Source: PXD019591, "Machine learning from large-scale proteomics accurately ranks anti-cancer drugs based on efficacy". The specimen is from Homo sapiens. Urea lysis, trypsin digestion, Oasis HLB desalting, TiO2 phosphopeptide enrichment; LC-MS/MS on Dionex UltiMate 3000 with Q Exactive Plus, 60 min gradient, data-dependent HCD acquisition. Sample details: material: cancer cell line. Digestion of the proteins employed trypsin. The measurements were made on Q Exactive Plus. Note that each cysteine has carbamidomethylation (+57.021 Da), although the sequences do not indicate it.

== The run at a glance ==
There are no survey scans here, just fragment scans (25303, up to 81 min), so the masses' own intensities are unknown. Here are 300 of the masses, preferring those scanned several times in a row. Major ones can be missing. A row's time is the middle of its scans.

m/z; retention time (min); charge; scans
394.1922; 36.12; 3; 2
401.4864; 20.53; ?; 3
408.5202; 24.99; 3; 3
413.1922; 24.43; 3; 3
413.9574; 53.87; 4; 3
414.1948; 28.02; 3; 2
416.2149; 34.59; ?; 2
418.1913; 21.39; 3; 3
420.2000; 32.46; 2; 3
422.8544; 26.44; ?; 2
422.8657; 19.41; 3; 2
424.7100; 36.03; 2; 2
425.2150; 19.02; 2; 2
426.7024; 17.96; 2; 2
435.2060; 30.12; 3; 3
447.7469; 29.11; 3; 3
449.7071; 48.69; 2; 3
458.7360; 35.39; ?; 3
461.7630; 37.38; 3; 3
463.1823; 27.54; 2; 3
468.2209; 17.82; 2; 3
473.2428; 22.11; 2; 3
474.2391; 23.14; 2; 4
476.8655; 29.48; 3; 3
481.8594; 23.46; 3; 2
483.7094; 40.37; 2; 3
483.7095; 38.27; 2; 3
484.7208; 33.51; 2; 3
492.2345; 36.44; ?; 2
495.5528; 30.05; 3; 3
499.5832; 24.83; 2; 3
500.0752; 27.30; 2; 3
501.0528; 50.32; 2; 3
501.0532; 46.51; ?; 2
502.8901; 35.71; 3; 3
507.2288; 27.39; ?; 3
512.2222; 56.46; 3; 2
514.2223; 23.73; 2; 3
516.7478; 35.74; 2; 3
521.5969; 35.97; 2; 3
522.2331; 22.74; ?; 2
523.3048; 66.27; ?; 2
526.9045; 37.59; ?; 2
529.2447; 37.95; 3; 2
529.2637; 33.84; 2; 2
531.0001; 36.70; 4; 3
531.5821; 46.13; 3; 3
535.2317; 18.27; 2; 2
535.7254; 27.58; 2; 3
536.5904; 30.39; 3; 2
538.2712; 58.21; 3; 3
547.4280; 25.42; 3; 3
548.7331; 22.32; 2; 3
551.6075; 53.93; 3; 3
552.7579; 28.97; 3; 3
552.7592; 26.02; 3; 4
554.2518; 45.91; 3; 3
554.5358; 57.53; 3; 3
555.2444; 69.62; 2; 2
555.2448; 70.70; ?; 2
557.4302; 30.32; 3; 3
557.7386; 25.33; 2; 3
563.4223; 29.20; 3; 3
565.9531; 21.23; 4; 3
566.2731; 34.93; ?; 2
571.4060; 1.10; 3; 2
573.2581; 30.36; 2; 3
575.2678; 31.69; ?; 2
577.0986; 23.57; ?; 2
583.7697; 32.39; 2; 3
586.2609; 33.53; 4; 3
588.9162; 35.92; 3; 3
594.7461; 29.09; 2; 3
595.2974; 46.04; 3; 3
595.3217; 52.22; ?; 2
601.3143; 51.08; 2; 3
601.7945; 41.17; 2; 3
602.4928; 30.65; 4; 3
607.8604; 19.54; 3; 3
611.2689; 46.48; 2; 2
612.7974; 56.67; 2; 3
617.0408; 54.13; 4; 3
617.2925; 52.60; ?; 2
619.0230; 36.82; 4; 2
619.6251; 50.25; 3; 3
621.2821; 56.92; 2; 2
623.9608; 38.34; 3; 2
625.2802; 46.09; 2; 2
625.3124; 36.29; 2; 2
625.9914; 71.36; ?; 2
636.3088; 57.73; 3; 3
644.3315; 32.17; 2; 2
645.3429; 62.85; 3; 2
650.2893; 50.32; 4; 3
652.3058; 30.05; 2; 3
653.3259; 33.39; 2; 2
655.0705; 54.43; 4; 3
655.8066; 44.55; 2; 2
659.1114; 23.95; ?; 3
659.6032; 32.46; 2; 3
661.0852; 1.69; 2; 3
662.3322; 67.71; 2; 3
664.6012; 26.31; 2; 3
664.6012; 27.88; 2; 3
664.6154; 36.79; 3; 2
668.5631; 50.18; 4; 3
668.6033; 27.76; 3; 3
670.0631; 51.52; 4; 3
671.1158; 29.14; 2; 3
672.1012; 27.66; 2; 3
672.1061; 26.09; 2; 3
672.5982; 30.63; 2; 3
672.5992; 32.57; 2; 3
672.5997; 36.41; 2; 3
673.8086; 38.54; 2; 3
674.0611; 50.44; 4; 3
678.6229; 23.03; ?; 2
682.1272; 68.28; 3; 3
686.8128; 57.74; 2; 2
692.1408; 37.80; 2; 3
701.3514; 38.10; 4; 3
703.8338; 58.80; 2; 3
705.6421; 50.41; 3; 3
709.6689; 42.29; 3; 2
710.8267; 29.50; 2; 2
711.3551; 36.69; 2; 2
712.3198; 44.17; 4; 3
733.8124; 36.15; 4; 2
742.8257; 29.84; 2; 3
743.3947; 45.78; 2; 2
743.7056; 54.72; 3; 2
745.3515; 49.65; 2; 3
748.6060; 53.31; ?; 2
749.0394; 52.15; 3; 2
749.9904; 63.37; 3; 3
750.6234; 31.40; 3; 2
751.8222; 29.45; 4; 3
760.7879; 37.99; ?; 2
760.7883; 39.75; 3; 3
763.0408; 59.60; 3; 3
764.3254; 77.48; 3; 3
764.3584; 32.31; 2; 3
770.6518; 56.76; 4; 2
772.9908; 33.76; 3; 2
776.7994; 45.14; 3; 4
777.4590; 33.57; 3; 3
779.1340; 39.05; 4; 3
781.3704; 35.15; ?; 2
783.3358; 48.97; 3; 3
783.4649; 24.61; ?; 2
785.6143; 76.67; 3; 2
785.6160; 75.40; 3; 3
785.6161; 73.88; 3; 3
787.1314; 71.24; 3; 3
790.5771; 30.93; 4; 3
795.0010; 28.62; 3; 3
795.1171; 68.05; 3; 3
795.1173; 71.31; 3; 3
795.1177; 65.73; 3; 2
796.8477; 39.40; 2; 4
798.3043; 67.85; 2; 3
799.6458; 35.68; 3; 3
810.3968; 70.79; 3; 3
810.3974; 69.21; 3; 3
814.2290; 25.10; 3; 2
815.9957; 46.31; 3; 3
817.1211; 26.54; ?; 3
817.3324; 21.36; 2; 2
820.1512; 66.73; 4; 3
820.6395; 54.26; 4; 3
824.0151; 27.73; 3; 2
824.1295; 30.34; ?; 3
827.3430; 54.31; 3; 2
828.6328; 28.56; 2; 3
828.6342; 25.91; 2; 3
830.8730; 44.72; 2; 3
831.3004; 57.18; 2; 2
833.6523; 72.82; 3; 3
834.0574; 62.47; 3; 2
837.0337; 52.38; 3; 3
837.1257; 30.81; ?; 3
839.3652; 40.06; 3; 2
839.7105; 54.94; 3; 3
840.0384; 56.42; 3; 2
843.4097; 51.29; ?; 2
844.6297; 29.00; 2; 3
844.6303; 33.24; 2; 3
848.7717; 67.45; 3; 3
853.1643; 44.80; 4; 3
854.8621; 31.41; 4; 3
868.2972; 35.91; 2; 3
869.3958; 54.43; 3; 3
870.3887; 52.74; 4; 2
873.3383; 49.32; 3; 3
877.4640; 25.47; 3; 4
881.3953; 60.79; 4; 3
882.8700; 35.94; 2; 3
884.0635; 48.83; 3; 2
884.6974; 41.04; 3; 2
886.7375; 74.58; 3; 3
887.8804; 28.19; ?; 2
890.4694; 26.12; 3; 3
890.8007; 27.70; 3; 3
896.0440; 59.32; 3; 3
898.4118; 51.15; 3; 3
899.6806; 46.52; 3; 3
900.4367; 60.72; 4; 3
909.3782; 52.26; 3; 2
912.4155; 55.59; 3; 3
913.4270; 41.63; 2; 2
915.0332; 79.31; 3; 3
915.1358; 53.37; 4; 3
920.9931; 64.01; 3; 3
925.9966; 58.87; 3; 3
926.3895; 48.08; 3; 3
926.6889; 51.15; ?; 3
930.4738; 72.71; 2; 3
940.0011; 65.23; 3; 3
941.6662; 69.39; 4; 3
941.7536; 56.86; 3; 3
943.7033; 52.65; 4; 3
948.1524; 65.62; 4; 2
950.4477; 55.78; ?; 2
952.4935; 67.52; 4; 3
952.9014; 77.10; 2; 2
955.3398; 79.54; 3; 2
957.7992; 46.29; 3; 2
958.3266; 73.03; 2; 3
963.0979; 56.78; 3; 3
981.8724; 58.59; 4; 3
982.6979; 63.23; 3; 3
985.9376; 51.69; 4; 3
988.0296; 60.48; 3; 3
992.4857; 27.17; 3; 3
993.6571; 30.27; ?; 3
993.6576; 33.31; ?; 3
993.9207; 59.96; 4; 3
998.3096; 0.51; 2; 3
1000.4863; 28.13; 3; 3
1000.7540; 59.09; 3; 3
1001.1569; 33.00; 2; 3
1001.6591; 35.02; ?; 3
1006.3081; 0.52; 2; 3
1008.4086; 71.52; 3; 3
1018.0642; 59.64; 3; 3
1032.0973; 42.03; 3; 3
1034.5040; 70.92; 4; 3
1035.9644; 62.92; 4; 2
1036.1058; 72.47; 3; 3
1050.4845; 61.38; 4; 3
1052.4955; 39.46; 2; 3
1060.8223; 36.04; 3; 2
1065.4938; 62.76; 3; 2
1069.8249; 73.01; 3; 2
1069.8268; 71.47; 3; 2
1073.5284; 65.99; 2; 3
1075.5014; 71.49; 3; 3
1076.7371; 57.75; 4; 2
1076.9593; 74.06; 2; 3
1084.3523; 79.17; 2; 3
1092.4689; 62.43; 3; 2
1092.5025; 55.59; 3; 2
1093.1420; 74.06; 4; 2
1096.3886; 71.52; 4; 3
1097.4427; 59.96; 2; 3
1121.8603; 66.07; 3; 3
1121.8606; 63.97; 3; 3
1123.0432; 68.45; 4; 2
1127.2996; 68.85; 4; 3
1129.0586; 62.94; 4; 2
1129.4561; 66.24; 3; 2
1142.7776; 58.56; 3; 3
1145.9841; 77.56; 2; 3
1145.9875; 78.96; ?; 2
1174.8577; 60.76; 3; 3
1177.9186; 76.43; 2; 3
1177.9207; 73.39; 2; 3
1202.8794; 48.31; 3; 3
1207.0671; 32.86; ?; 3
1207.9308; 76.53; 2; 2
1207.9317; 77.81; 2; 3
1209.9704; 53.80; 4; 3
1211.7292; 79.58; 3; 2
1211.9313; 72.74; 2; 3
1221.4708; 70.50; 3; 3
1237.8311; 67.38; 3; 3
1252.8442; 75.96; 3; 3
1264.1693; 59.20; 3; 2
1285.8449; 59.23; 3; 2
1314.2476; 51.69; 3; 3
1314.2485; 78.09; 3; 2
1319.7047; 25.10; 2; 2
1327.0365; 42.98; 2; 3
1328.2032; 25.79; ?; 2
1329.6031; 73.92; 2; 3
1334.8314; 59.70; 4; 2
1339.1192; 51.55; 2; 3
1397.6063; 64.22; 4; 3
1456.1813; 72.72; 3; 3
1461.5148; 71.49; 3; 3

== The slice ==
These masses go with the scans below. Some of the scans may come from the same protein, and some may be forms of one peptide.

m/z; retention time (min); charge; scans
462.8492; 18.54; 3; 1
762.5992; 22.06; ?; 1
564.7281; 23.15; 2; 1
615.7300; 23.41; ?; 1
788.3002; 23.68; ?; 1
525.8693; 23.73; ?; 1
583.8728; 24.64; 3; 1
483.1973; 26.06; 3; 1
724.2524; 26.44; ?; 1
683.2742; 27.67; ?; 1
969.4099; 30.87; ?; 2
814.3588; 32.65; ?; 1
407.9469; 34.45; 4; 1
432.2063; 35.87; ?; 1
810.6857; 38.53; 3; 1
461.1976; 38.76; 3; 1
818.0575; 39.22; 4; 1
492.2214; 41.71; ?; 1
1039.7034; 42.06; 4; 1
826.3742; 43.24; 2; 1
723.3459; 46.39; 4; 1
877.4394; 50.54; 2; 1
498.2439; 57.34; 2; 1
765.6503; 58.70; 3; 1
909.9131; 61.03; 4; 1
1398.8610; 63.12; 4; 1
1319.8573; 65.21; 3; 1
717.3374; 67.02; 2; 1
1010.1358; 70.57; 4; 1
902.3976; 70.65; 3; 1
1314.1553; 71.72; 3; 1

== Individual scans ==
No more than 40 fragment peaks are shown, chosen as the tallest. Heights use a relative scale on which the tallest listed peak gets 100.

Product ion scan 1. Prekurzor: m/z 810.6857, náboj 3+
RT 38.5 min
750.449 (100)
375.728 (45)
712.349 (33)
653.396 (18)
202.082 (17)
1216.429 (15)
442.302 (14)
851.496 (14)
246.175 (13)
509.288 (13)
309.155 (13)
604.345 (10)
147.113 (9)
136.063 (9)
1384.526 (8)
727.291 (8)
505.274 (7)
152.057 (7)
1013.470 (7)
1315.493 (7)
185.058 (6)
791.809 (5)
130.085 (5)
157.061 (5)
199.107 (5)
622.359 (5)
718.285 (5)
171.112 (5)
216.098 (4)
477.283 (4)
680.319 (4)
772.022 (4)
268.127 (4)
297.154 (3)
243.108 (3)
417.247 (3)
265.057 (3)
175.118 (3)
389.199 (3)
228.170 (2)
Peak annotations:
mz,ion
147.113,y1 +K
442.302,y4 +PVV
653.396,y6 +PN
750.449,y7 +P
375.728,y7++
851.496,y8 +T
202.082,b2 +SN
1216.429,b11
1315.493,b12 +V
130.085,y1-NH3
228.170,y2-H2O
417.247,y8-H2O++
509.288,y10-H3PO4++
185.058,b2-NH3
1384.526,b13-H3PO4
791.809,b15-H3PO4++
171.112,int PT-CO
199.107,int PT
216.098,int SQ
265.057,int S(ph)P
309.155,int PPN
505.274,int PPNPV
604.345,int PPNPVV
Peptide call: SNSQSDSHDEEVS(ph)PTPPNPVVK
Est. probability: 0.90
Alternatives: none in contention

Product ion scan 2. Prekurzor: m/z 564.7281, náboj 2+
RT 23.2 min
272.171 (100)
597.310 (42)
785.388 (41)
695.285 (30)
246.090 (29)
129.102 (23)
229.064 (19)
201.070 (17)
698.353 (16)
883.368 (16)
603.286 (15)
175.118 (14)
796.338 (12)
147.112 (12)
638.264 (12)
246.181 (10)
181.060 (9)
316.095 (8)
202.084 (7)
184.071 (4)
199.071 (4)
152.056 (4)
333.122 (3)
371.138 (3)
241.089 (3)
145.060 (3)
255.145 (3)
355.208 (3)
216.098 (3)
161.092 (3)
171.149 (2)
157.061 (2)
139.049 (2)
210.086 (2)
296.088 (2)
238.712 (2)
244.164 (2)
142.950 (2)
Peak annotations:
mz,ion
175.118,y1 +R
272.171,y2 +P
638.264,y5 +GQT(ph)
695.285,y6 +G
796.338,y7 +T
883.368,y8 +S
246.090,b2 +MN
333.122,b3 +S
255.145,y2-NH3
355.208,y3-H3PO4
597.310,y6-H3PO4
698.353,y7-H3PO4
785.388,y8-H3PO4
229.064,b2-NH3
316.095,b3-NH3
216.098,int TGG
Peptide call: MNSTGGQT(ph)PR
Est. probability: 0.99
Alternatives: none in contention

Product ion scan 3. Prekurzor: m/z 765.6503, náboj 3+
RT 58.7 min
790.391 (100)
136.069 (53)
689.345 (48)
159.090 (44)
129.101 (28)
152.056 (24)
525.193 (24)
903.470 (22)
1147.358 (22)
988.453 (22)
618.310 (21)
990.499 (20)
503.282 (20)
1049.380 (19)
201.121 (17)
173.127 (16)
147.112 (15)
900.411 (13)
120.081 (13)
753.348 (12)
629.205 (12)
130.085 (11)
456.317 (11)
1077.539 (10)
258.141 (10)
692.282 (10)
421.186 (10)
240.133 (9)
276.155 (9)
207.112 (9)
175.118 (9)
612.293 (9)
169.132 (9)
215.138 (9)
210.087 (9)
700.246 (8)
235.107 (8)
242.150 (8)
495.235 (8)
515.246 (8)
Peak annotations:
mz,ion
147.112,y1 +K
276.155,y2 +E
503.282,y4 +NL
618.310,y5 +D
689.345,y6 +A
790.391,y7 +T
903.470,y8 +L
990.499,y9 +S
1077.539,y10 +S
235.107,b2 +YA
421.186,b3 +W
1147.358,b9
129.101,y1-H2O
130.085,y1-NH3
258.141,y2-H2O
1049.380,b9-H3PO4
207.112,a2
173.127,int SL-CO
201.121,int SL
215.138,int LT
159.090,immonium W
Peptide call: YAWAS(ph)EEDDASSLTADNLEK
Est. probability: 0.99
Alternatives: none in contention

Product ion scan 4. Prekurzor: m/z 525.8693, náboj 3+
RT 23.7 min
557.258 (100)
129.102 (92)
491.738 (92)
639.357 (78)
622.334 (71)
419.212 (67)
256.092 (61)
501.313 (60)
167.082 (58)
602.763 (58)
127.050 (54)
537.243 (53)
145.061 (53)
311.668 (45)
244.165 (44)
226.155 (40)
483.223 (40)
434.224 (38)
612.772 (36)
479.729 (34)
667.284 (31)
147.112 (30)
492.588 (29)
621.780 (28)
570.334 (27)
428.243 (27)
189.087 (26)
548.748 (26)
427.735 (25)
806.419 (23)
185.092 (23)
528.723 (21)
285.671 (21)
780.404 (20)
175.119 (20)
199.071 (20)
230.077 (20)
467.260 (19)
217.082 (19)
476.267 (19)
Peak annotations:
mz,ion
147.112,y1 +K
501.313,y4 +PTR
528.723,y8++
145.061,b2 +GS
129.102,y1-H2O
570.334,y5-H3PO4
285.671,y5-H3PO4++
479.729,y8-H3PO4++
537.243,y9-H3PO4++
602.763,y10-H3PO4++
667.284,y11-H3PO4++
127.050,b2-H2O
256.092,b3-H2O
Peptide call: GSEMDNNCS(ph)PTRK
Est. probability: 0.99
Alternatives: none in contention

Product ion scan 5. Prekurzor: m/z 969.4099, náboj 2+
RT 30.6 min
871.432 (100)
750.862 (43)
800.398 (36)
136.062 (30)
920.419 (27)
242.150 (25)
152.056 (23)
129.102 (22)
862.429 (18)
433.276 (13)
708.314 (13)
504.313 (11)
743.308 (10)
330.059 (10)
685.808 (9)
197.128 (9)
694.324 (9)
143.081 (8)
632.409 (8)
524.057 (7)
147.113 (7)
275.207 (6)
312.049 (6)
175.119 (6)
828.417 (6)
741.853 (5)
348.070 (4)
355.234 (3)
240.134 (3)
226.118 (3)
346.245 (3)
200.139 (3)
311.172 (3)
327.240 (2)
Peak annotations:
mz,ion
147.113,y1 +K
275.207,y2 +K
346.245,y3 +A
433.276,y4 +S
504.313,y5 +A
632.409,y6 +K
143.081,b2 +AA
242.150,b3 +V
355.234,b4 +L
129.102,y1-H2O
743.308,y13-H3PO4++
327.240,a4
920.419,precursor-H3PO4++
Peptide call: AAVLS(ph)DS(ph)EDEEKASAKK
Est. probability: 0.99
Alternatives: none in contention

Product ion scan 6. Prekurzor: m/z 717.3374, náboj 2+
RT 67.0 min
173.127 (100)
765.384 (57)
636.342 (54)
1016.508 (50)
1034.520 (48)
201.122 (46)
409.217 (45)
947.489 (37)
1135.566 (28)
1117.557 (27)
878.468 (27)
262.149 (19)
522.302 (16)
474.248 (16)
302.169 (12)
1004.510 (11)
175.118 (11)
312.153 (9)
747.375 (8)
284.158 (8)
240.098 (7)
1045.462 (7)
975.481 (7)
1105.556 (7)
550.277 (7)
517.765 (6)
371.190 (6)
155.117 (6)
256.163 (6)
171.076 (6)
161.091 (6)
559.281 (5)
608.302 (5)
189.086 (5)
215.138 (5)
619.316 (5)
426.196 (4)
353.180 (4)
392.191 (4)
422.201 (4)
Peak annotations:
mz,ion
175.118,y1 +R
262.149,y2 +S
409.217,y3 +F
522.302,y4 +I
636.342,y5 +N
765.384,y6 +E
878.468,y7 +L
1045.462,y8 +S(ph)
201.122,b2 +SL
302.169,b3 +T
392.191,y3-NH3
619.316,y5-NH3
747.375,y6-H2O
947.489,y8-H3PO4
474.248,y8-H3PO4++
1034.520,y9-H3PO4
517.765,y9-H3PO4++
1135.566,y10-H3PO4
284.158,b3-H2O
371.190,b4-H2O
173.127,a2
161.091,int TS-CO
171.076,int TS-H2O
189.086,int TS
215.138,int LT
Peptide call: SLTSS(ph)LENIFSR
Est. probability: 0.99
Alternatives: none in contention

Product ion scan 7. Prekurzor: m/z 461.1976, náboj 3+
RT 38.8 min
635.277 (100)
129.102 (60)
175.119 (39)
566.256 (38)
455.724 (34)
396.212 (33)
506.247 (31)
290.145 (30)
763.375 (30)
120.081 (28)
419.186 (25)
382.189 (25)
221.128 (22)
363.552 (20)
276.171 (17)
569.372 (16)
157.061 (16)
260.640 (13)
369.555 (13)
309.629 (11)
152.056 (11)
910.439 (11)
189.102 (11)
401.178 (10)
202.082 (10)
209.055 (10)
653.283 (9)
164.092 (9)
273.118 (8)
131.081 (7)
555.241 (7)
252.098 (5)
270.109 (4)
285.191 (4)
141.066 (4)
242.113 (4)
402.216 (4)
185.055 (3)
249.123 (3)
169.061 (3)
Peak annotations:
mz,ion
175.119,y1 +R
290.145,y2 +D
419.186,y3 +E
566.256,y4 +F
555.241,y8++
202.082,b2 +NS
273.118,b3 +A
401.178,y3-H2O
635.277,y5-H3PO4
763.375,y6-H3PO4
382.189,y6-H3PO4++
910.439,y7-H3PO4
455.724,y7-H3PO4++
506.247,y8-H3PO4++
185.055,b2-NH3
221.128,int TF-CO
249.123,int TF
276.171,int FK
120.081,immonium F
Peptide call: NSATFKS(ph)FEDR
Est. probability: 0.99
Alternatives: none in contention

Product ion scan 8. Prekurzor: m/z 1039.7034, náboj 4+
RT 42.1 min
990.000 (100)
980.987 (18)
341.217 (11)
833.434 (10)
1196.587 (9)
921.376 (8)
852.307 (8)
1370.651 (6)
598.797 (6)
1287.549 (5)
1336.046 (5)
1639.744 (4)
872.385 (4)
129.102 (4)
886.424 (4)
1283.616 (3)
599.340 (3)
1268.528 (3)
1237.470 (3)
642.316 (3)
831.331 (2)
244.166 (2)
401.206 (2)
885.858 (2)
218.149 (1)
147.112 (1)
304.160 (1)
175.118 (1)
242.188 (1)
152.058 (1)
Peak annotations:
mz,ion
147.112,y1 +K
218.149,y2 +A
886.424,y8
1196.587,y11 +PNV
598.797,y11++
1283.616,y12 +S
642.316,y12++
1370.651,y13 +S
885.858,b16++
921.376,b17++ +A
129.102,y1-H2O
852.307,b8-H3PO4
872.385,b17-H3PO4++
1287.549,b25-H3PO4++
Peptide call: NTADHDES(ph)PPRTPTGNAPSSESDIDISSPNVSHDESIAK selected as M+1
Est. probability: 0.65
Alternatives: NTADHDESPPRT(ph)PTGNAPSSESDIDISSPNVSHDESIAK selected as M+1 0.10; NT(ph)ADHDESPPRTPTGNAPSSESDIDISSPNVSHDESIAK selected as M+1 0.05
The peaks do not settle the modification site.

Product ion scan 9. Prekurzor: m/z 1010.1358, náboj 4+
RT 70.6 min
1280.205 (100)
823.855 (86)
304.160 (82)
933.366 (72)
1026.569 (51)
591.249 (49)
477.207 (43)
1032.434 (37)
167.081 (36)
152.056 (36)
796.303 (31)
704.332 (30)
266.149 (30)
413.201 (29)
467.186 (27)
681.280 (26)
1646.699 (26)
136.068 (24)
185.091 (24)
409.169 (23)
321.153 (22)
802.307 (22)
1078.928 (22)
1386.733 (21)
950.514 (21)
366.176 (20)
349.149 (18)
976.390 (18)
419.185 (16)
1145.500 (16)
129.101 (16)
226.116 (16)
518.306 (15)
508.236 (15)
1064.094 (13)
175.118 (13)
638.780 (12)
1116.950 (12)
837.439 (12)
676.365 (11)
Peak annotations:
mz,ion
175.118,y1 +R
304.160,y2 +E
419.185,y3 +D
681.280,y5 +FD
796.303,y6 +D
933.366,y7 +H
467.186,y7++
1032.434,y8 +V
638.780,y10++ +ML
1646.699,y14
823.855,y14++
409.169,b4-H3PO4
508.236,b5-H3PO4
167.081,int PS-H2O
185.091,int PS
Peptide call: (ac)-AEPS(ph)VESSS(ph)PGGSATSDDHEFDPSADMLVHDFDDER
Est. probability: 0.20
Alternatives: (ac)-AEPSVESSS(ph)PGGSATS(ph)DDHEFDPSADMLVHDFDDER 0.05; (ac)-AEPSVESS(ph)S(ph)PGGSATSDDHEFDPSADMLVHDFDDER 0.05; (ac)-AEPSVESSS(ph)PGGS(ph)ATSDDHEFDPSADMLVHDFDDER 0.05
The peaks do not settle the modification site.

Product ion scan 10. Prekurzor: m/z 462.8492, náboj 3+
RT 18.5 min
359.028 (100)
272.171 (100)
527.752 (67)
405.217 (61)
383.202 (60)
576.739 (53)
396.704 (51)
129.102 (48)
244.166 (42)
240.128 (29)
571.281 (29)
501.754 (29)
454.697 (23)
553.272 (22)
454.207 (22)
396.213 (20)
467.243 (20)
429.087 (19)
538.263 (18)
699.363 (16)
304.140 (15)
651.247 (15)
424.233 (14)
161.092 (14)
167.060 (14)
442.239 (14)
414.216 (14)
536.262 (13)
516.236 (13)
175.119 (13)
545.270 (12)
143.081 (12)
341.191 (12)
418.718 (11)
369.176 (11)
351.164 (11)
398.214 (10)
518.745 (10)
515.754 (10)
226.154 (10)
Peak annotations:
mz,ion
244.166,y2 +PK
516.236,y8++
129.102,y1-H2O
226.154,y2-H2O
571.281,y5-H3PO4
651.247,y5-H2O
699.363,y6-H3PO4
418.718,y7-H3PO4++
467.243,y8-H3PO4++
161.092,a2
Peptide call: TSS(ph)PHKEES(ph)PK
Est. probability: 0.35
Alternatives: T(ph)SSPHKEES(ph)PK 0.25; TS(ph)SPHKEES(ph)PK 0.25
The peaks do not settle the modification site.

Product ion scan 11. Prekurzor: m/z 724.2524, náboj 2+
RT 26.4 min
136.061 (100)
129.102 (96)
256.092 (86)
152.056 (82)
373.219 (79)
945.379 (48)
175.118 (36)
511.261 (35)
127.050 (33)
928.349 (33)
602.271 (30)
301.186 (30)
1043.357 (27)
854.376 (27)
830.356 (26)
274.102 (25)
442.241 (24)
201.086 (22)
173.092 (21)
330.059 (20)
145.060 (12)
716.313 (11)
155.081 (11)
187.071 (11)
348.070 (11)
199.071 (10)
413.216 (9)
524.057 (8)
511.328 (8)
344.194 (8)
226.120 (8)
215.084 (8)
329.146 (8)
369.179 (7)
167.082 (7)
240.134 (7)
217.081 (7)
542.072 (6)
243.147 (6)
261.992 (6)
Peak annotations:
mz,ion
175.118,y1 +R
373.219,y3 +PT
1043.357,y8
145.060,b2 +GS
274.102,b3 +E
442.241,y4-H3PO4
602.271,y5-H3PO4
716.313,y6-H3PO4
830.356,y7-H3PO4
945.379,y8-H3PO4
127.050,b2-H2O
256.092,b3-H2O
199.071,int SE-H2O
217.081,int SE
Peptide call: GSEMDNNCS(ph)PTR
Est. probability: 0.99
Alternatives: none in contention

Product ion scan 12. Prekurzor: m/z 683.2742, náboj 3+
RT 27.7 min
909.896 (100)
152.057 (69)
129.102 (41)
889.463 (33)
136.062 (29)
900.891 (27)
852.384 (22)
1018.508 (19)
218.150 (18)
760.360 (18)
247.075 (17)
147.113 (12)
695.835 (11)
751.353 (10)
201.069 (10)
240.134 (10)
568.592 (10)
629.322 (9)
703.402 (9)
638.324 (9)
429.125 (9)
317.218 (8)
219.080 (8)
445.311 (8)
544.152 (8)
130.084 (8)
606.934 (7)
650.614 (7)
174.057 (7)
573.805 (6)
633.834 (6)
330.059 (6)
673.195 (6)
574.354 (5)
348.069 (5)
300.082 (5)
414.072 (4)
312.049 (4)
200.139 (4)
Peak annotations:
mz,ion
147.113,y1 +K
218.150,y2 +A
317.218,y3 +V
445.311,y4 +K
574.354,y5 +E
703.402,y6 +E
889.463,y8 +GE
1018.508,y9 +E
573.805,y10++ +K
638.324,y11++ +E
695.835,y12++ +D
760.360,y13++ +E
247.075,b2 +MD
414.072,b3 +S(ph)
129.102,y1-H2O
130.084,y1-NH3
200.139,y2-H2O
629.322,y11-H2O++
751.353,y13-H2O++
852.384,y15-H3PO4++
909.896,y16-H3PO4++
219.080,a2
650.614,precursor-H3PO4+++
Peptide call: MDS(ph)DEDEKEGEEEKVAK
Est. probability: 0.99
Alternatives: none in contention

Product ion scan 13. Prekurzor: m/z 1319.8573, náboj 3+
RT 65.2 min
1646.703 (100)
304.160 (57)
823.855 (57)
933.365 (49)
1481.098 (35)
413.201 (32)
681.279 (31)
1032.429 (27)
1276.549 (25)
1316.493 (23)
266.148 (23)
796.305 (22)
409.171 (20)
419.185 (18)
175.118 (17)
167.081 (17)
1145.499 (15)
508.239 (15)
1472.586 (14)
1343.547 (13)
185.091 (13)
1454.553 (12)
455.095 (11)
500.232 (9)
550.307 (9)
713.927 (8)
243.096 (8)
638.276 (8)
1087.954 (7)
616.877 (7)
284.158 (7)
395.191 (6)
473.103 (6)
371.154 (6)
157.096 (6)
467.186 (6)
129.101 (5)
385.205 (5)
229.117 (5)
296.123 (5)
Peak annotations:
mz,ion
175.118,y1 +R
304.160,y2 +E
419.185,y3 +D
681.279,y5 +FD
796.305,y6 +D
933.365,y7 +H
467.186,y7++
1032.429,y8 +V
1276.549,y10 +ML
1646.703,y14
823.855,y14++
1087.954,y18++
243.096,b2 +(ac)-AE
1472.586,y27-H3PO4++
409.171,b4-H2O
508.239,b5-H2O
1454.553,b28-H2O++
157.096,int PS-CO
167.081,int PS-H2O
185.091,int PS
229.117,int VE
266.148,int PSV-H2O
284.158,int PSV
371.154,int DPSA
413.201,int EPSV
500.232,int PSVES
Peptide call: (ac)-AEPSVESSSPGGSATS(ph)DDHEFDPSADMLVHDFDDER
Est. probability: 0.25
Alternatives: (ac)-AEPSVESSSPGGS(ph)ATSDDHEFDPSADMLVHDFDDER 0.20; (ac)-AEPSVESSS(ph)PGGSATSDDHEFDPSADMLVHDFDDER 0.15; (ac)-AEPSVESSSPGGSAT(ph)SDDHEFDPSADMLVHDFDDER 0.10
The peaks do not settle the modification site.

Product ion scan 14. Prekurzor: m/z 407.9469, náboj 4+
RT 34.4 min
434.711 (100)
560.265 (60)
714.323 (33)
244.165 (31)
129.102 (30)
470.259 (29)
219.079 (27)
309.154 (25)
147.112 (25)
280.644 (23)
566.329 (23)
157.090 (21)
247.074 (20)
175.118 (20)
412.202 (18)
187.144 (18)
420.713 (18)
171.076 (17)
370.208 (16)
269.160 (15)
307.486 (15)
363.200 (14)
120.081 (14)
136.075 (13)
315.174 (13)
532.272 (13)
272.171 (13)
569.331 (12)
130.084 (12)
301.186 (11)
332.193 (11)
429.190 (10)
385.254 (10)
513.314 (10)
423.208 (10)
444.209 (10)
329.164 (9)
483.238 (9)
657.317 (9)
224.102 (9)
Peak annotations:
mz,ion
147.112,y1 +K
301.186,y3 +PG
423.208,b3 +RHE
560.265,b4 +H
657.317,b5 +P
329.164,b5++
434.711,b7++ +PN
483.238,b8++ +P
129.102,y1-H2O
130.084,y1-NH3
370.208,y4-H3PO4
566.329,y6-H3PO4
332.193,y7-H3PO4++
532.272,a4
309.154,int PPN
Peptide call: RHEHPPNPPVS(ph)PGK
Est. probability: 0.98
Alternatives: none in contention

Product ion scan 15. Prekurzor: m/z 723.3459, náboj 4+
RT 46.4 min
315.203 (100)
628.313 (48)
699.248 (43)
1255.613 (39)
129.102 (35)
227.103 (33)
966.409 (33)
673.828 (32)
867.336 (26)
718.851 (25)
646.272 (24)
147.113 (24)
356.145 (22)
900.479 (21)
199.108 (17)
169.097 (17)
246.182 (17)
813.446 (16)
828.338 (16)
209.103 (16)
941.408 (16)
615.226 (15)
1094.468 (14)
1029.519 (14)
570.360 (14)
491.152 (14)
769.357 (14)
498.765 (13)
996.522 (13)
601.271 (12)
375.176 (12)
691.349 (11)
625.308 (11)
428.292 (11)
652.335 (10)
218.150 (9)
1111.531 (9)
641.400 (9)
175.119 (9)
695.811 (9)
Peak annotations:
mz,ion
147.113,y1 +K
218.150,y2 +A
315.203,y3 +P
428.292,y4 +I
570.360,y6 +AA
641.400,y7 +A
813.446,y9 +GD
900.479,y10 +S
1029.519,y11 +E
1255.613,y13 +PE
628.313,y13++
209.103,b2 +HA
699.248,b6
867.336,b8 +PA
966.409,b9 +V
1094.468,b10 +Q
129.102,y1-H2O
375.176,b4-H3PO4
601.271,b6-H3PO4
769.357,b8-H3PO4
646.272,b13-H2O++
695.811,b14-H2O++
691.349,b15-H3PO4++
718.851,precursor-H2O++++
169.097,int AP
199.108,int PE-CO
227.103,int PE
356.145,int PEE
491.152,int PS(ph)PE
615.226,int PEESGD
Peptide call: HAPS(ph)PEPAVQGTGVAGVPEESGDAAAIPAK
Est. probability: 0.99
Alternatives: none in contention

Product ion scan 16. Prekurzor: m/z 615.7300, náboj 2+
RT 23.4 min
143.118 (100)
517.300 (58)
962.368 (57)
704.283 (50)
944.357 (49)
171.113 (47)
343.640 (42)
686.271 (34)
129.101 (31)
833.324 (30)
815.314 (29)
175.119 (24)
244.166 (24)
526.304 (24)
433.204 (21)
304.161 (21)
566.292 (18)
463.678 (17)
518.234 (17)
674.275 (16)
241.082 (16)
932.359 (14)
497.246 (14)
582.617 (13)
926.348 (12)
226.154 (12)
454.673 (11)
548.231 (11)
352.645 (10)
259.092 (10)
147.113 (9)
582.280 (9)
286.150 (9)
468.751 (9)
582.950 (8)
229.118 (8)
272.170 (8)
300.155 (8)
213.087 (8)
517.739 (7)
Peak annotations:
mz,ion
175.119,y1 +R
304.161,y2 +E
433.204,y3 +E
548.231,y4 +D
171.113,b2 +AV
300.155,b3 +E
286.150,y2-H2O
704.283,y6-H3PO4
352.645,y6-H3PO4++
833.324,y7-H3PO4
962.368,y8-H3PO4
143.118,a2
229.118,int VE
241.082,int EE-H2O
259.092,int EE
Peptide call: AVEES(ph)SDEER
Est. probability: 0.60
Alternatives: AVEESS(ph)DEER 0.40
The peaks do not settle the modification site.

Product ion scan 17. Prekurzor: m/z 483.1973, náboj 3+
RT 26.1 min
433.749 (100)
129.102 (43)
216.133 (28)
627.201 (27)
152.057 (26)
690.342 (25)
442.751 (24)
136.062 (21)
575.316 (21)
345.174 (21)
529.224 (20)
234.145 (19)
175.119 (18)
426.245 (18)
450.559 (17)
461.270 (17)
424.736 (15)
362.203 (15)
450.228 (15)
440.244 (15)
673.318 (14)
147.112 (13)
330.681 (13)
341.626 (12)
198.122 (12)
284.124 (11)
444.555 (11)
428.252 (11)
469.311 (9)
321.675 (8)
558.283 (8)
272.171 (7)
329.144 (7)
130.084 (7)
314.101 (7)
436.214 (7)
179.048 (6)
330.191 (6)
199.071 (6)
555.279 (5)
Peak annotations:
mz,ion
147.112,y1 +K
234.145,y2 +S
362.203,y3 +Q
461.270,y4 +V
575.316,y5 +N
690.342,y6 +D
627.201,b5
314.101,b5++
129.102,y1-H2O
216.133,y2-H2O
345.174,y3-NH3
558.283,y5-NH3
673.318,y6-NH3
198.122,b2-H3PO4
529.224,b5-H3PO4
329.144,int DNV
Peptide call: S(ph)KSEDMDNVQSK
Est. probability: 0.65
Alternatives: SKS(ph)EDMDNVQSK 0.35
The peaks do not settle the modification site.

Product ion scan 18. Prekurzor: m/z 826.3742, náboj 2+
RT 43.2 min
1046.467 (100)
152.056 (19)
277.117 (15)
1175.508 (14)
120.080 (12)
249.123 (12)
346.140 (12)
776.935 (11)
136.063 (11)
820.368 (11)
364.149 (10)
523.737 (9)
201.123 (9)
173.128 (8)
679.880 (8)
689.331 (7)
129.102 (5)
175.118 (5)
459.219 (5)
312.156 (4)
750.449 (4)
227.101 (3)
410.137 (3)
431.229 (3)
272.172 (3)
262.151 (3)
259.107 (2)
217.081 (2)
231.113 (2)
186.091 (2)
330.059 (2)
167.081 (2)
Peak annotations:
mz,ion
175.118,y1 +R
262.151,y2 +S
689.331,y6
820.368,y7 +M
1046.467,y9 +PE
523.737,y9++
1175.508,y10 +E
277.117,b2 +FE
364.149,b3 +S
259.107,b2-H2O
346.140,b3-H2O
459.219,b4-H2O
249.123,a2
173.128,int SL-CO
201.123,int SL
217.081,int ES
227.101,int EP
120.080,immonium F
Peptide call: FESLEPEMNNQASR
Est. probability: 0.99
Alternatives: none in contention

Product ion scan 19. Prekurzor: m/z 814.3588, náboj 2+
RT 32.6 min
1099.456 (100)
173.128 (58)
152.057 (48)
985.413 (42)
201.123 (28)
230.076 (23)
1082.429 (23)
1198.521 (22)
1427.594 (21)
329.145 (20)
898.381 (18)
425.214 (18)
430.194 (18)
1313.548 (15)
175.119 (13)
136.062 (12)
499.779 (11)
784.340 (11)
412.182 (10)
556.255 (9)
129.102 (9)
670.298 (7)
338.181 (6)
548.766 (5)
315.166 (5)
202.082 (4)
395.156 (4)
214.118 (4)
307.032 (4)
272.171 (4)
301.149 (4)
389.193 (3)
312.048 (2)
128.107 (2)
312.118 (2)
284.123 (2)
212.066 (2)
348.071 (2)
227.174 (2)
Peak annotations:
mz,ion
175.119,y1 +R
338.181,y2 +Y
425.214,y3 +S
556.255,y4 +M
670.298,y5 +N
784.340,y6 +N
898.381,y7 +N
985.413,y8 +S
1099.456,y9 +N
1198.521,y10 +V
1313.548,y11 +D
1427.594,y12 +N
201.123,b2 +TV
315.166,b3 +N
430.194,b4 +D
1082.429,y9-NH3
412.182,b4-H2O
173.128,a2
202.082,int NS
214.118,int VN
230.076,int ND
301.149,int VNS
329.145,int VND
Peptide call: TVNDVNSNNNMSYR
Est. probability: 0.99
Alternatives: none in contention

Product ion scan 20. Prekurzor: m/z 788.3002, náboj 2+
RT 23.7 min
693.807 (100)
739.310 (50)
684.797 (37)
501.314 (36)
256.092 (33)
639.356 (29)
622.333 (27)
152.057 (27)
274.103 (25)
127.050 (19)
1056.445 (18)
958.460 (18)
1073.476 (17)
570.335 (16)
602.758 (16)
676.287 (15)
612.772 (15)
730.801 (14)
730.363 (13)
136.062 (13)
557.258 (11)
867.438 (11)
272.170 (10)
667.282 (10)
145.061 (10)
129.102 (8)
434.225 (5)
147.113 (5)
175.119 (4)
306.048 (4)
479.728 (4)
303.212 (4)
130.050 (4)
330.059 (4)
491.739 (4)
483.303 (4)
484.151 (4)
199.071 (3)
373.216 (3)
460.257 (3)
The same neutral mass as scan 4, in a different charge state and at about the same time. The peaks in common include scan 4's b2, y1 and y4.
Peak annotations:
mz,ion
147.113,y1 +K
303.212,y2 +R
501.314,y4 +PT
145.061,b2 +GS
274.103,b3 +E
129.102,y1-H2O
483.303,y4-H2O
570.335,y5-H3PO4
730.363,y6-H3PO4
958.460,y8-H3PO4
479.728,y8-H3PO4++
1073.476,y9-H3PO4
602.758,y10-H3PO4++
667.282,y11-H3PO4++
127.050,b2-H2O
256.092,b3-H2O
739.310,precursor-H3PO4++
Peptide call: GSEMDNNCS(ph)PTRK
Est. probability: 0.99
Alternatives: none in contention

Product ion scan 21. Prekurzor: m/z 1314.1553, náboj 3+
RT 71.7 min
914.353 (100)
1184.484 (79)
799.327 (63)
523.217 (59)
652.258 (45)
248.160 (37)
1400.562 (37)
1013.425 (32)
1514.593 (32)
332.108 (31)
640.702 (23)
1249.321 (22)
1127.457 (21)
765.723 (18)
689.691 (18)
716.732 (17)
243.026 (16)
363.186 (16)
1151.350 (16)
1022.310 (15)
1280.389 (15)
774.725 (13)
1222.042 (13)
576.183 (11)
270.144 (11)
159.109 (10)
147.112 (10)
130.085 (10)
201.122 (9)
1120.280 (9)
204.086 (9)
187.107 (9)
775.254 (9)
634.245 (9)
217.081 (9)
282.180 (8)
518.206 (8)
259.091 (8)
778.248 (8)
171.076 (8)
Peak annotations:
mz,ion
147.112,y1 +K
248.160,y2 +T
363.186,y3 +D
523.217,y4 +C
652.258,y5 +E
799.327,y6 +F
914.353,y7 +D
1013.425,y8 +V
1127.457,y9 +N
1184.484,y10 +G
1400.562,y12 +SE
1514.593,y13 +N
1120.280,b10
1249.321,b11 +E
130.085,y1-NH3
634.245,y5-H2O
576.183,b6-H2O
778.248,b8-H3PO4
1022.310,b10-H3PO4
1151.350,b11-H3PO4
1280.389,b12-H3PO4
187.107,int SV
201.122,int TV
217.081,int ES
259.091,int EE
332.108,int SED
Peptide call: FGDCGGS(ph)DDEEESTVISVSEDMNSEGNVDFECDTK
Est. probability: 0.85
Alternatives: none in contention

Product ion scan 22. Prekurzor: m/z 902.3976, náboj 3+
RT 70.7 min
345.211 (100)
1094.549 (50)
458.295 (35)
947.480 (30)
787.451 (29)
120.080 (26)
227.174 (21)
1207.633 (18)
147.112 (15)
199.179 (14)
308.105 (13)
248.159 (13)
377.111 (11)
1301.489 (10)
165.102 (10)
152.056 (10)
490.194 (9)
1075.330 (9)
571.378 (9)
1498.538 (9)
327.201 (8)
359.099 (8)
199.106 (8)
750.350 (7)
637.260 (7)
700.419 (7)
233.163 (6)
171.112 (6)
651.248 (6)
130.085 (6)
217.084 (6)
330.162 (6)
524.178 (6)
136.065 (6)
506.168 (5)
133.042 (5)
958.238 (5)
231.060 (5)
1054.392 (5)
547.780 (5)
Peak annotations:
mz,ion
147.112,y1 +K
248.159,y2 +T
345.211,y3 +P
458.295,y4 +L
571.378,y5 +I
700.419,y6 +E
787.451,y7 +S
947.480,y8 +C
1094.549,y9 +F
547.780,y9++
1207.633,y10 +I
227.174,b2 +II
1054.392,b9
1498.538,b13
130.085,y1-NH3
327.201,y3-H2O
1301.489,b12-H3PO4
199.179,a2
171.112,int PT-CO
199.106,int PT
231.060,int DD
308.105,int FC
330.162,int SEI
359.099,int CSE-H2O
377.111,int CSE
490.194,int CSEI
524.178,int FCSE
120.080,immonium F
133.042,immonium C(cam)
Peptide call: IIVTDS(ph)DDDDDDVIFCSEILPTK
Est. probability: 0.60
Alternatives: IIVT(ph)DSDDDDDDVIFCSEILPTK 0.40
The peaks do not settle the modification site.

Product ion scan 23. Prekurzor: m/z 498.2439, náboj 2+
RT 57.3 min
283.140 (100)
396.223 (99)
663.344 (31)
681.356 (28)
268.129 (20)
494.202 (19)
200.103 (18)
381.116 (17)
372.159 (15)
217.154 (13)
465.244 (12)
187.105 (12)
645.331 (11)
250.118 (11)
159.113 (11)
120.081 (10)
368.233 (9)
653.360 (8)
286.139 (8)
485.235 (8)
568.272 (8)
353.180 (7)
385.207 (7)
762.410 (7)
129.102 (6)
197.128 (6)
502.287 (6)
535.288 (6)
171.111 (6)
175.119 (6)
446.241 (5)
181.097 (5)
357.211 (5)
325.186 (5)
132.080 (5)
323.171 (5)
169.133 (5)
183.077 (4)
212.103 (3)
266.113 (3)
Peak annotations:
mz,ion
217.154,y2 +VV
502.287,y5 +PTS
200.103,b2 +AQ
381.116,b3 +T(ph)
494.202,b4 +L
183.077,b2-NH3
283.140,b3-H3PO4
396.223,b4-H3PO4
681.356,b7-H3PO4
268.129,int PTS-H2O
286.139,int PTS
385.207,int PTSV
Peptide call: AQT(ph)LPTSVV
Est. probability: 0.98
Alternatives: none in contention

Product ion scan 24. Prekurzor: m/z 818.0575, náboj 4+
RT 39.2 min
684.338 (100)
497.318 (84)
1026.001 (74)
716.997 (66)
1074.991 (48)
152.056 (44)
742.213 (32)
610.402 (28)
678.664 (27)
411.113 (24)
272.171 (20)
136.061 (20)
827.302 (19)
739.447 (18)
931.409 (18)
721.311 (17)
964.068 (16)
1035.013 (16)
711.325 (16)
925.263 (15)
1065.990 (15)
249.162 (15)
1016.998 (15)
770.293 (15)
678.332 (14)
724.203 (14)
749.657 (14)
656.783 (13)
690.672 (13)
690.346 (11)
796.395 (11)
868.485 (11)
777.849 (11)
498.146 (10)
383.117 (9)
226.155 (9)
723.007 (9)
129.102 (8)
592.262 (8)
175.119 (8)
Peak annotations:
mz,ion
175.119,y1 +R
272.171,y2 +P
497.318,y4 +PK
249.162,y4++
610.402,y5 +L
739.447,y6 +E
868.485,y7 +E
749.657,y18+++
1074.991,y18-H3PO4++
Peptide call: IS(ph)DSES(ph)EDPPRHQAS(ph)DS(ph)ENEELPKPR
Est. probability: 0.30
Alternatives: IS(ph)DS(ph)ESEDPPRHQAS(ph)DS(ph)ENEELPKPR 0.30; ISDS(ph)ES(ph)EDPPRHQAS(ph)DS(ph)ENEELPKPR 0.20
The peaks do not settle the modification site.

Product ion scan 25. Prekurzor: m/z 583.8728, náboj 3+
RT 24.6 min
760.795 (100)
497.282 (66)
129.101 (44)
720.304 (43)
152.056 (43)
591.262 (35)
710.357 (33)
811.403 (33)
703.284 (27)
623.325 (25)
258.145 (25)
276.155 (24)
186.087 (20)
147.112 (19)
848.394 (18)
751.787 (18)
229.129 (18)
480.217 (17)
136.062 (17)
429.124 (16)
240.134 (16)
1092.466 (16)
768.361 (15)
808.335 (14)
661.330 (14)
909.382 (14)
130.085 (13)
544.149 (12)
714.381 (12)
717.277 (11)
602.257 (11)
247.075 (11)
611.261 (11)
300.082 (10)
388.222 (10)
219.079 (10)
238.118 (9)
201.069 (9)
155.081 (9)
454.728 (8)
Compared with scan 12, this peptide measures about 298.20 Da lighter. The peaks in common include scan 12's b2 and y1. Moved by the same mass, divided by the ion's charge: that scan's y5 to 276.155 (y2 here), y8 to 591.262 (y5 here), y9 to 720.304 (y6 here), y13++ to 611.261 (y10++ here).
Peak annotations:
mz,ion
147.112,y1 +K
276.155,y2 +E
591.262,y5 +GEE
720.304,y6 +E
848.394,y7 +K
1092.466,y9 +DE
611.261,y10++ +E
247.075,b2 +MD
129.101,y1-H2O
130.085,y1-NH3
258.145,y2-H2O
703.284,y6-NH3
480.217,y8-H2O++
602.257,y10-H2O++
760.795,y13-H3PO4++
219.079,a2
Peptide call: MDS(ph)DEDEKEGEEEK
Est. probability: 0.99
Alternatives: none in contention

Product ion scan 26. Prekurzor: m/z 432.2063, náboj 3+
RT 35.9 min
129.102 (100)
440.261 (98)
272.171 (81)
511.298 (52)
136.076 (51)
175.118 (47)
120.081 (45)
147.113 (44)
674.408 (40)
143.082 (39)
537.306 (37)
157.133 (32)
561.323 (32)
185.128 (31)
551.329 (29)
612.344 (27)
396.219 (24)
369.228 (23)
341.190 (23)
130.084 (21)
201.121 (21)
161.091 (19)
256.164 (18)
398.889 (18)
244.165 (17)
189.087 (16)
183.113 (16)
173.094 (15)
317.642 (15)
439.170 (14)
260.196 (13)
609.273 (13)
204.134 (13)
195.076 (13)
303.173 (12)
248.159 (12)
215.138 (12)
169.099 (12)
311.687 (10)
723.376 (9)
Peak annotations:
mz,ion
175.118,y1 +R
272.171,y2 +P
439.170,y3 +S(ph)
609.273,y5 +AV
185.128,b2 +LA
256.164,b3 +A
341.190,y3-H3PO4
440.261,y4-H3PO4
511.298,y5-H3PO4
612.344,y6-H3PO4
157.133,a2
Peptide call: LAAAEETAVS(ph)PR
Est. probability: 0.99
Alternatives: none in contention

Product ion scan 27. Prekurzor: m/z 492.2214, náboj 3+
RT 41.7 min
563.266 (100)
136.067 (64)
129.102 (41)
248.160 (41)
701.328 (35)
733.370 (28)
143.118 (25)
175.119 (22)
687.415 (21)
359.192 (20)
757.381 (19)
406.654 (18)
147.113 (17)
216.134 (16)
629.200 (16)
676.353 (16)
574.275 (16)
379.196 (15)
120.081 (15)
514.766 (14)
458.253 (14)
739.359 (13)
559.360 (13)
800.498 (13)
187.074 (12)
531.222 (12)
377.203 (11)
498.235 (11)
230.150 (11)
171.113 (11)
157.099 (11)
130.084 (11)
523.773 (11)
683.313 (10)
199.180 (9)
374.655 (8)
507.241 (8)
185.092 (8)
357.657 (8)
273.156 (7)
Peak annotations:
mz,ion
147.113,y1 +K
248.160,y2 +T
377.203,y3 +E
563.266,y5 +AD
676.353,y6 +I
733.370,y7 +G
216.134,b2 +SK
629.200,b5 +S(ph)MD
129.102,y1-H2O
130.084,y1-NH3
230.150,y2-H2O
359.192,y3-H2O
531.222,b5-H3PO4
701.328,b7-H3PO4
143.118,int LG-CO
171.113,int LG
Peptide call: SKS(ph)MDLGIADETK
Est. probability: 0.95
Alternatives: S(ph)KSMDLGIADETK 0.05
The peaks do not settle the modification site.

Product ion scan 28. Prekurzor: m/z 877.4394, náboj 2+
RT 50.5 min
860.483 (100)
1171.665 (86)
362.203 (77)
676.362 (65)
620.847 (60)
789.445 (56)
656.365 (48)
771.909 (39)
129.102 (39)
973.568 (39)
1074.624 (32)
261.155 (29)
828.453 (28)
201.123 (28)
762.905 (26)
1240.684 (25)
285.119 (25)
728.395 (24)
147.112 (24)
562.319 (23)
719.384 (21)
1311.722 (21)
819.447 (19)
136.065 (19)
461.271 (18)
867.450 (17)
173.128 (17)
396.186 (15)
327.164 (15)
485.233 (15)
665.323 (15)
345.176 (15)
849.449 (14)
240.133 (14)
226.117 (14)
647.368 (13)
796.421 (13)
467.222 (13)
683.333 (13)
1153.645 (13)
Peak annotations:
mz,ion
147.112,y1 +K
261.155,y2 +N
362.203,y3 +T
461.271,y4 +V
562.319,y5 +T
676.362,y6 +N
789.445,y7 +I
860.483,y8 +A
973.568,y9 +L
1171.665,y11 +PT
201.123,b2 +IS
345.176,b4 +GS
129.102,y1-H2O
1153.645,y11-H2O
1240.684,y12-H3PO4
620.847,y12-H3PO4++
1311.722,y13-H3PO4
656.365,y13-H3PO4++
728.395,y15-H3PO4++
771.909,y16-H3PO4++
240.133,b3-H2O
327.164,b4-H2O
485.233,b6-H3PO4
683.333,b8-H3PO4
796.421,b9-H3PO4
867.450,b10-H3PO4
173.128,a2
828.453,precursor-H3PO4++
Peptide call: ISGSAS(ph)PTLAINTVTNK
Est. probability: 0.99
Alternatives: none in contention

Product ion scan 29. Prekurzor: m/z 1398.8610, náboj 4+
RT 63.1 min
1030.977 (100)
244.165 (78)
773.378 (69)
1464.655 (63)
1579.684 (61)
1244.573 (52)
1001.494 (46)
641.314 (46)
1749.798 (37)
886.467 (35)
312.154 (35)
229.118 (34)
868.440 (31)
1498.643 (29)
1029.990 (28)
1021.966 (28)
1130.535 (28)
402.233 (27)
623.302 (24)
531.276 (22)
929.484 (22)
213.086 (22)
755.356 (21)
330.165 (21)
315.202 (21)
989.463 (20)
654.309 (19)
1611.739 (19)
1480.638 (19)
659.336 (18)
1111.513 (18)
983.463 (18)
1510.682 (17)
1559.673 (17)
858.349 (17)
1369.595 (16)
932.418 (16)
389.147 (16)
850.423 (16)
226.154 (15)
Peak annotations: no assignments
Peptide call: unassigned

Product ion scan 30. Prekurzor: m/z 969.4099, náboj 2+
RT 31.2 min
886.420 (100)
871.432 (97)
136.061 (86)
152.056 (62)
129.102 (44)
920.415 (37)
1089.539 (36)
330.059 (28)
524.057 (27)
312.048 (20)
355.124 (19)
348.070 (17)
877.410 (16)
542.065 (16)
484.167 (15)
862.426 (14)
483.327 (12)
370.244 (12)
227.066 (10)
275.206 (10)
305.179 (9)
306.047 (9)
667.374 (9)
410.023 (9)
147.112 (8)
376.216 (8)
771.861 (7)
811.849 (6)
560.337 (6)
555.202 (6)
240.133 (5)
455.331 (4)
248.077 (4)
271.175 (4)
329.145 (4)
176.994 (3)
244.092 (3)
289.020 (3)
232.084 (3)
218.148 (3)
Peak annotations:
mz,ion
147.112,y1 +K
218.148,y2 +A
305.179,y3 +S
376.216,y4 +A
877.410,y8
271.175,b3 +KAA
370.244,b4 +V
483.327,b5 +L
129.102,y1-H2O
667.374,b7-H3PO4
811.849,b15-H3PO4++
455.331,a5
920.415,precursor-H3PO4++
Peptide call: KAAVLS(ph)DS(ph)EDEEKASAK
Est. probability: 0.99
Alternatives: none in contention

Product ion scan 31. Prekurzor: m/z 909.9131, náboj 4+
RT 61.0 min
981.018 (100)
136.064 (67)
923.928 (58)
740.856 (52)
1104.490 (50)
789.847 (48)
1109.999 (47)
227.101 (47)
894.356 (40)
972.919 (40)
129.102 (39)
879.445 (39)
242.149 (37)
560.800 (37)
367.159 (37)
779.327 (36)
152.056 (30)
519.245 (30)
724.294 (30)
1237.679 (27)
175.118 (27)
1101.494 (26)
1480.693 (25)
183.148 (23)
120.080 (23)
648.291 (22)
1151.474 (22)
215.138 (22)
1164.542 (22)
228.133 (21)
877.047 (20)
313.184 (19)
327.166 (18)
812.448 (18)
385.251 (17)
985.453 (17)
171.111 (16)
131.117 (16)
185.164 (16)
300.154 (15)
Peak annotations:
mz,ion
175.118,y1 +R
519.245,y4 +SQE
648.291,y5 +E
779.327,y6 +M
894.356,y7 +D
1104.490,y9 +PI
789.847,y13++
242.149,b2 +LQ
313.184,b3 +A
812.448,b7
1237.679,b11
1480.693,y13-H3PO4
740.856,y13-H3PO4++
972.919,y17-H3PO4++
1151.474,y20-H3PO4++
560.800,b10-H2O++
227.101,int EP
327.166,int PQT
Peptide call: LQALKEEPQTVPEMPGET(ph)PPLS(ph)PIDMESQER
Est. probability: 0.85
Alternatives: none in contention

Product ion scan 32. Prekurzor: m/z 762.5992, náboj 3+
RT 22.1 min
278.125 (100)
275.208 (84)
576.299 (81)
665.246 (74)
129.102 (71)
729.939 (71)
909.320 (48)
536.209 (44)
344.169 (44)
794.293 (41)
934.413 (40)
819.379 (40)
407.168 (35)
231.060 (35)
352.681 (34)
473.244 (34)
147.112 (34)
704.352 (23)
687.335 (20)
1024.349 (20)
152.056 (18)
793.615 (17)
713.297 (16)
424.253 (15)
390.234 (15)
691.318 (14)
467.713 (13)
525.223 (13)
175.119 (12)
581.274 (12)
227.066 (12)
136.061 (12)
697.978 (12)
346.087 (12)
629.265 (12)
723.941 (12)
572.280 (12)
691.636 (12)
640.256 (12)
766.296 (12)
Peak annotations:
mz,ion
147.112,y1 +K
275.208,y2 +K
390.234,y3 +D
576.299,y5 +GE
704.352,y6 +Q
352.681,y6++
819.379,y7 +D
934.413,y8 +D
467.713,y8++
525.223,y9++ +D
640.256,y11++ +DD
129.102,y1-H2O
687.335,y6-NH3
344.169,y6-NH3++
278.125,b3-H3PO4
407.168,b4-H3PO4
536.209,b5-H3PO4
665.246,b6-H3PO4
794.293,b7-H3PO4
909.320,b8-H3PO4
1024.349,b9-H3PO4
729.939,precursor-H3PO4+++
231.060,int DD
346.087,int DDD
Peptide call: S(ph)AHEEEEDDDDDDQGEDKK
Est. probability: 0.99
Alternatives: none in contention

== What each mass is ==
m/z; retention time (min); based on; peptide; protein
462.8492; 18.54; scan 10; TSS(ph)PHKEES(ph)PK (site uncertain); PAPOLA
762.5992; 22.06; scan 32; S(ph)AHEEEEDDDDDDQGEDKK; FAM171A1
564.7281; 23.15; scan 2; MNSTGGQT(ph)PR; IWS1
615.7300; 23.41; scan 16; AVEES(ph)SDEER (site uncertain); HIRIP3
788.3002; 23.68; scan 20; GSEMDNNCS(ph)PTRK; MBD4
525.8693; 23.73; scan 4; GSEMDNNCS(ph)PTRK; MBD4
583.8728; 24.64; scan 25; MDS(ph)DEDEKEGEEEK; IWS1
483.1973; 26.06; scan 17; S(ph)KSEDMDNVQSK (site uncertain); ATF7IP
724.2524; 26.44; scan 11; GSEMDNNCS(ph)PTR; MBD4
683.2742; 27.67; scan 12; MDS(ph)DEDEKEGEEEKVAK; IWS1
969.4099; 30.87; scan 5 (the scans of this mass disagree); AAVLS(ph)DS(ph)EDEEKASAKK; IWS1
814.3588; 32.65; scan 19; TVNDVNSNNNMSYR; ATF7IP
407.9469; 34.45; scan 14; RHEHPPNPPVS(ph)PGK; ATF7IP
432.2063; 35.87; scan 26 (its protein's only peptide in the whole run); LAAAEETAVS(ph)PR; PAXX (rests on one peptide)
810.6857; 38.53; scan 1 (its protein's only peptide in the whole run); SNSQSDSHDEEVS(ph)PTPPNPVVK; PRKAR1B (rests on one peptide)
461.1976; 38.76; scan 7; NSATFKS(ph)FEDR; TPD52L2 (or a close relative)
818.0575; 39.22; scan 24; IS(ph)DSES(ph)EDPPRHQAS(ph)DS(ph)ENEELPKPR (only a guess); IWS1, if the peptide is right
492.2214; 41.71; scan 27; SKS(ph)MDLGIADETK (site uncertain); PARD3
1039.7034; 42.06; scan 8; NTADHDES(ph)PPRTPTGNAPSSESDIDISSPNVSHDESIAK selected as M+1 (site uncertain); KAT7
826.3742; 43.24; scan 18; FESLEPEMNNQASR; SPTBN1
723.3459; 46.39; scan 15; HAPS(ph)PEPAVQGTGVAGVPEESGDAAAIPAK; UNG
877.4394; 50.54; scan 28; ISGSAS(ph)PTLAINTVTNK; FOXJ3
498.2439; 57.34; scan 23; AQT(ph)LPTSVV; SPTBN1
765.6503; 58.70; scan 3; YAWAS(ph)EEDDASSLTADNLEK; a variant or close relative of CEP131
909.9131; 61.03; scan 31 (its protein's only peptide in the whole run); LQALKEEPQTVPEMPGET(ph)PPLS(ph)PIDMESQER; JUN (rests on one peptide)
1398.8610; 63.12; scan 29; not assigned; -
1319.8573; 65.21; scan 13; (ac)-AEPSVESSSPGGSATS(ph)DDHEFDPSADMLVHDFDDER (only a guess); MIER1, if the peptide is right
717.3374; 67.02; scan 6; SLTSS(ph)LENIFSR; TBC1D4
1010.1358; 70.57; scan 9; (ac)-AEPS(ph)VESSS(ph)PGGSATSDDHEFDPSADMLVHDFDDER (only a guess); MIER1, if the peptide is right
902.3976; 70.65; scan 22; IIVTDS(ph)DDDDDDVIFCSEILPTK (site uncertain); ZBTB33
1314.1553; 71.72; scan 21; FGDCGGS(ph)DDEEESTVISVSEDMNSEGNVDFECDTK; DNTTIP2

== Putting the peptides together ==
- Scans 2, 5, 12, 25 and 30: 5 peptides of Protein IWS1 homolog (IWS1, Q96ST2). These scans cover residues 375-391, 393-410 and 718-727 of its 819 residues. Scan 24 may belong here too.
- Scans 4, 11 and 20: 2 peptides of Methyl-CpG-binding domain protein 4 (MBD4, O95243). These scans cover residues 379-391 of its 580 residues.
- Scans 14, 17 and 19: 3 peptides of Activating transcription factor 7-interacting protein 1 (ATF7IP, Q6VMQ6). These scans cover residues 557-568 and 663-690 of its 1270 residues.
- Scans 18 and 23: 2 peptides of Spectrin beta chain, non-erythrocytic 1 (SPTBN1, Q01082). These scans cover residues 891-904 and 2326-2334 of its 2364 residues.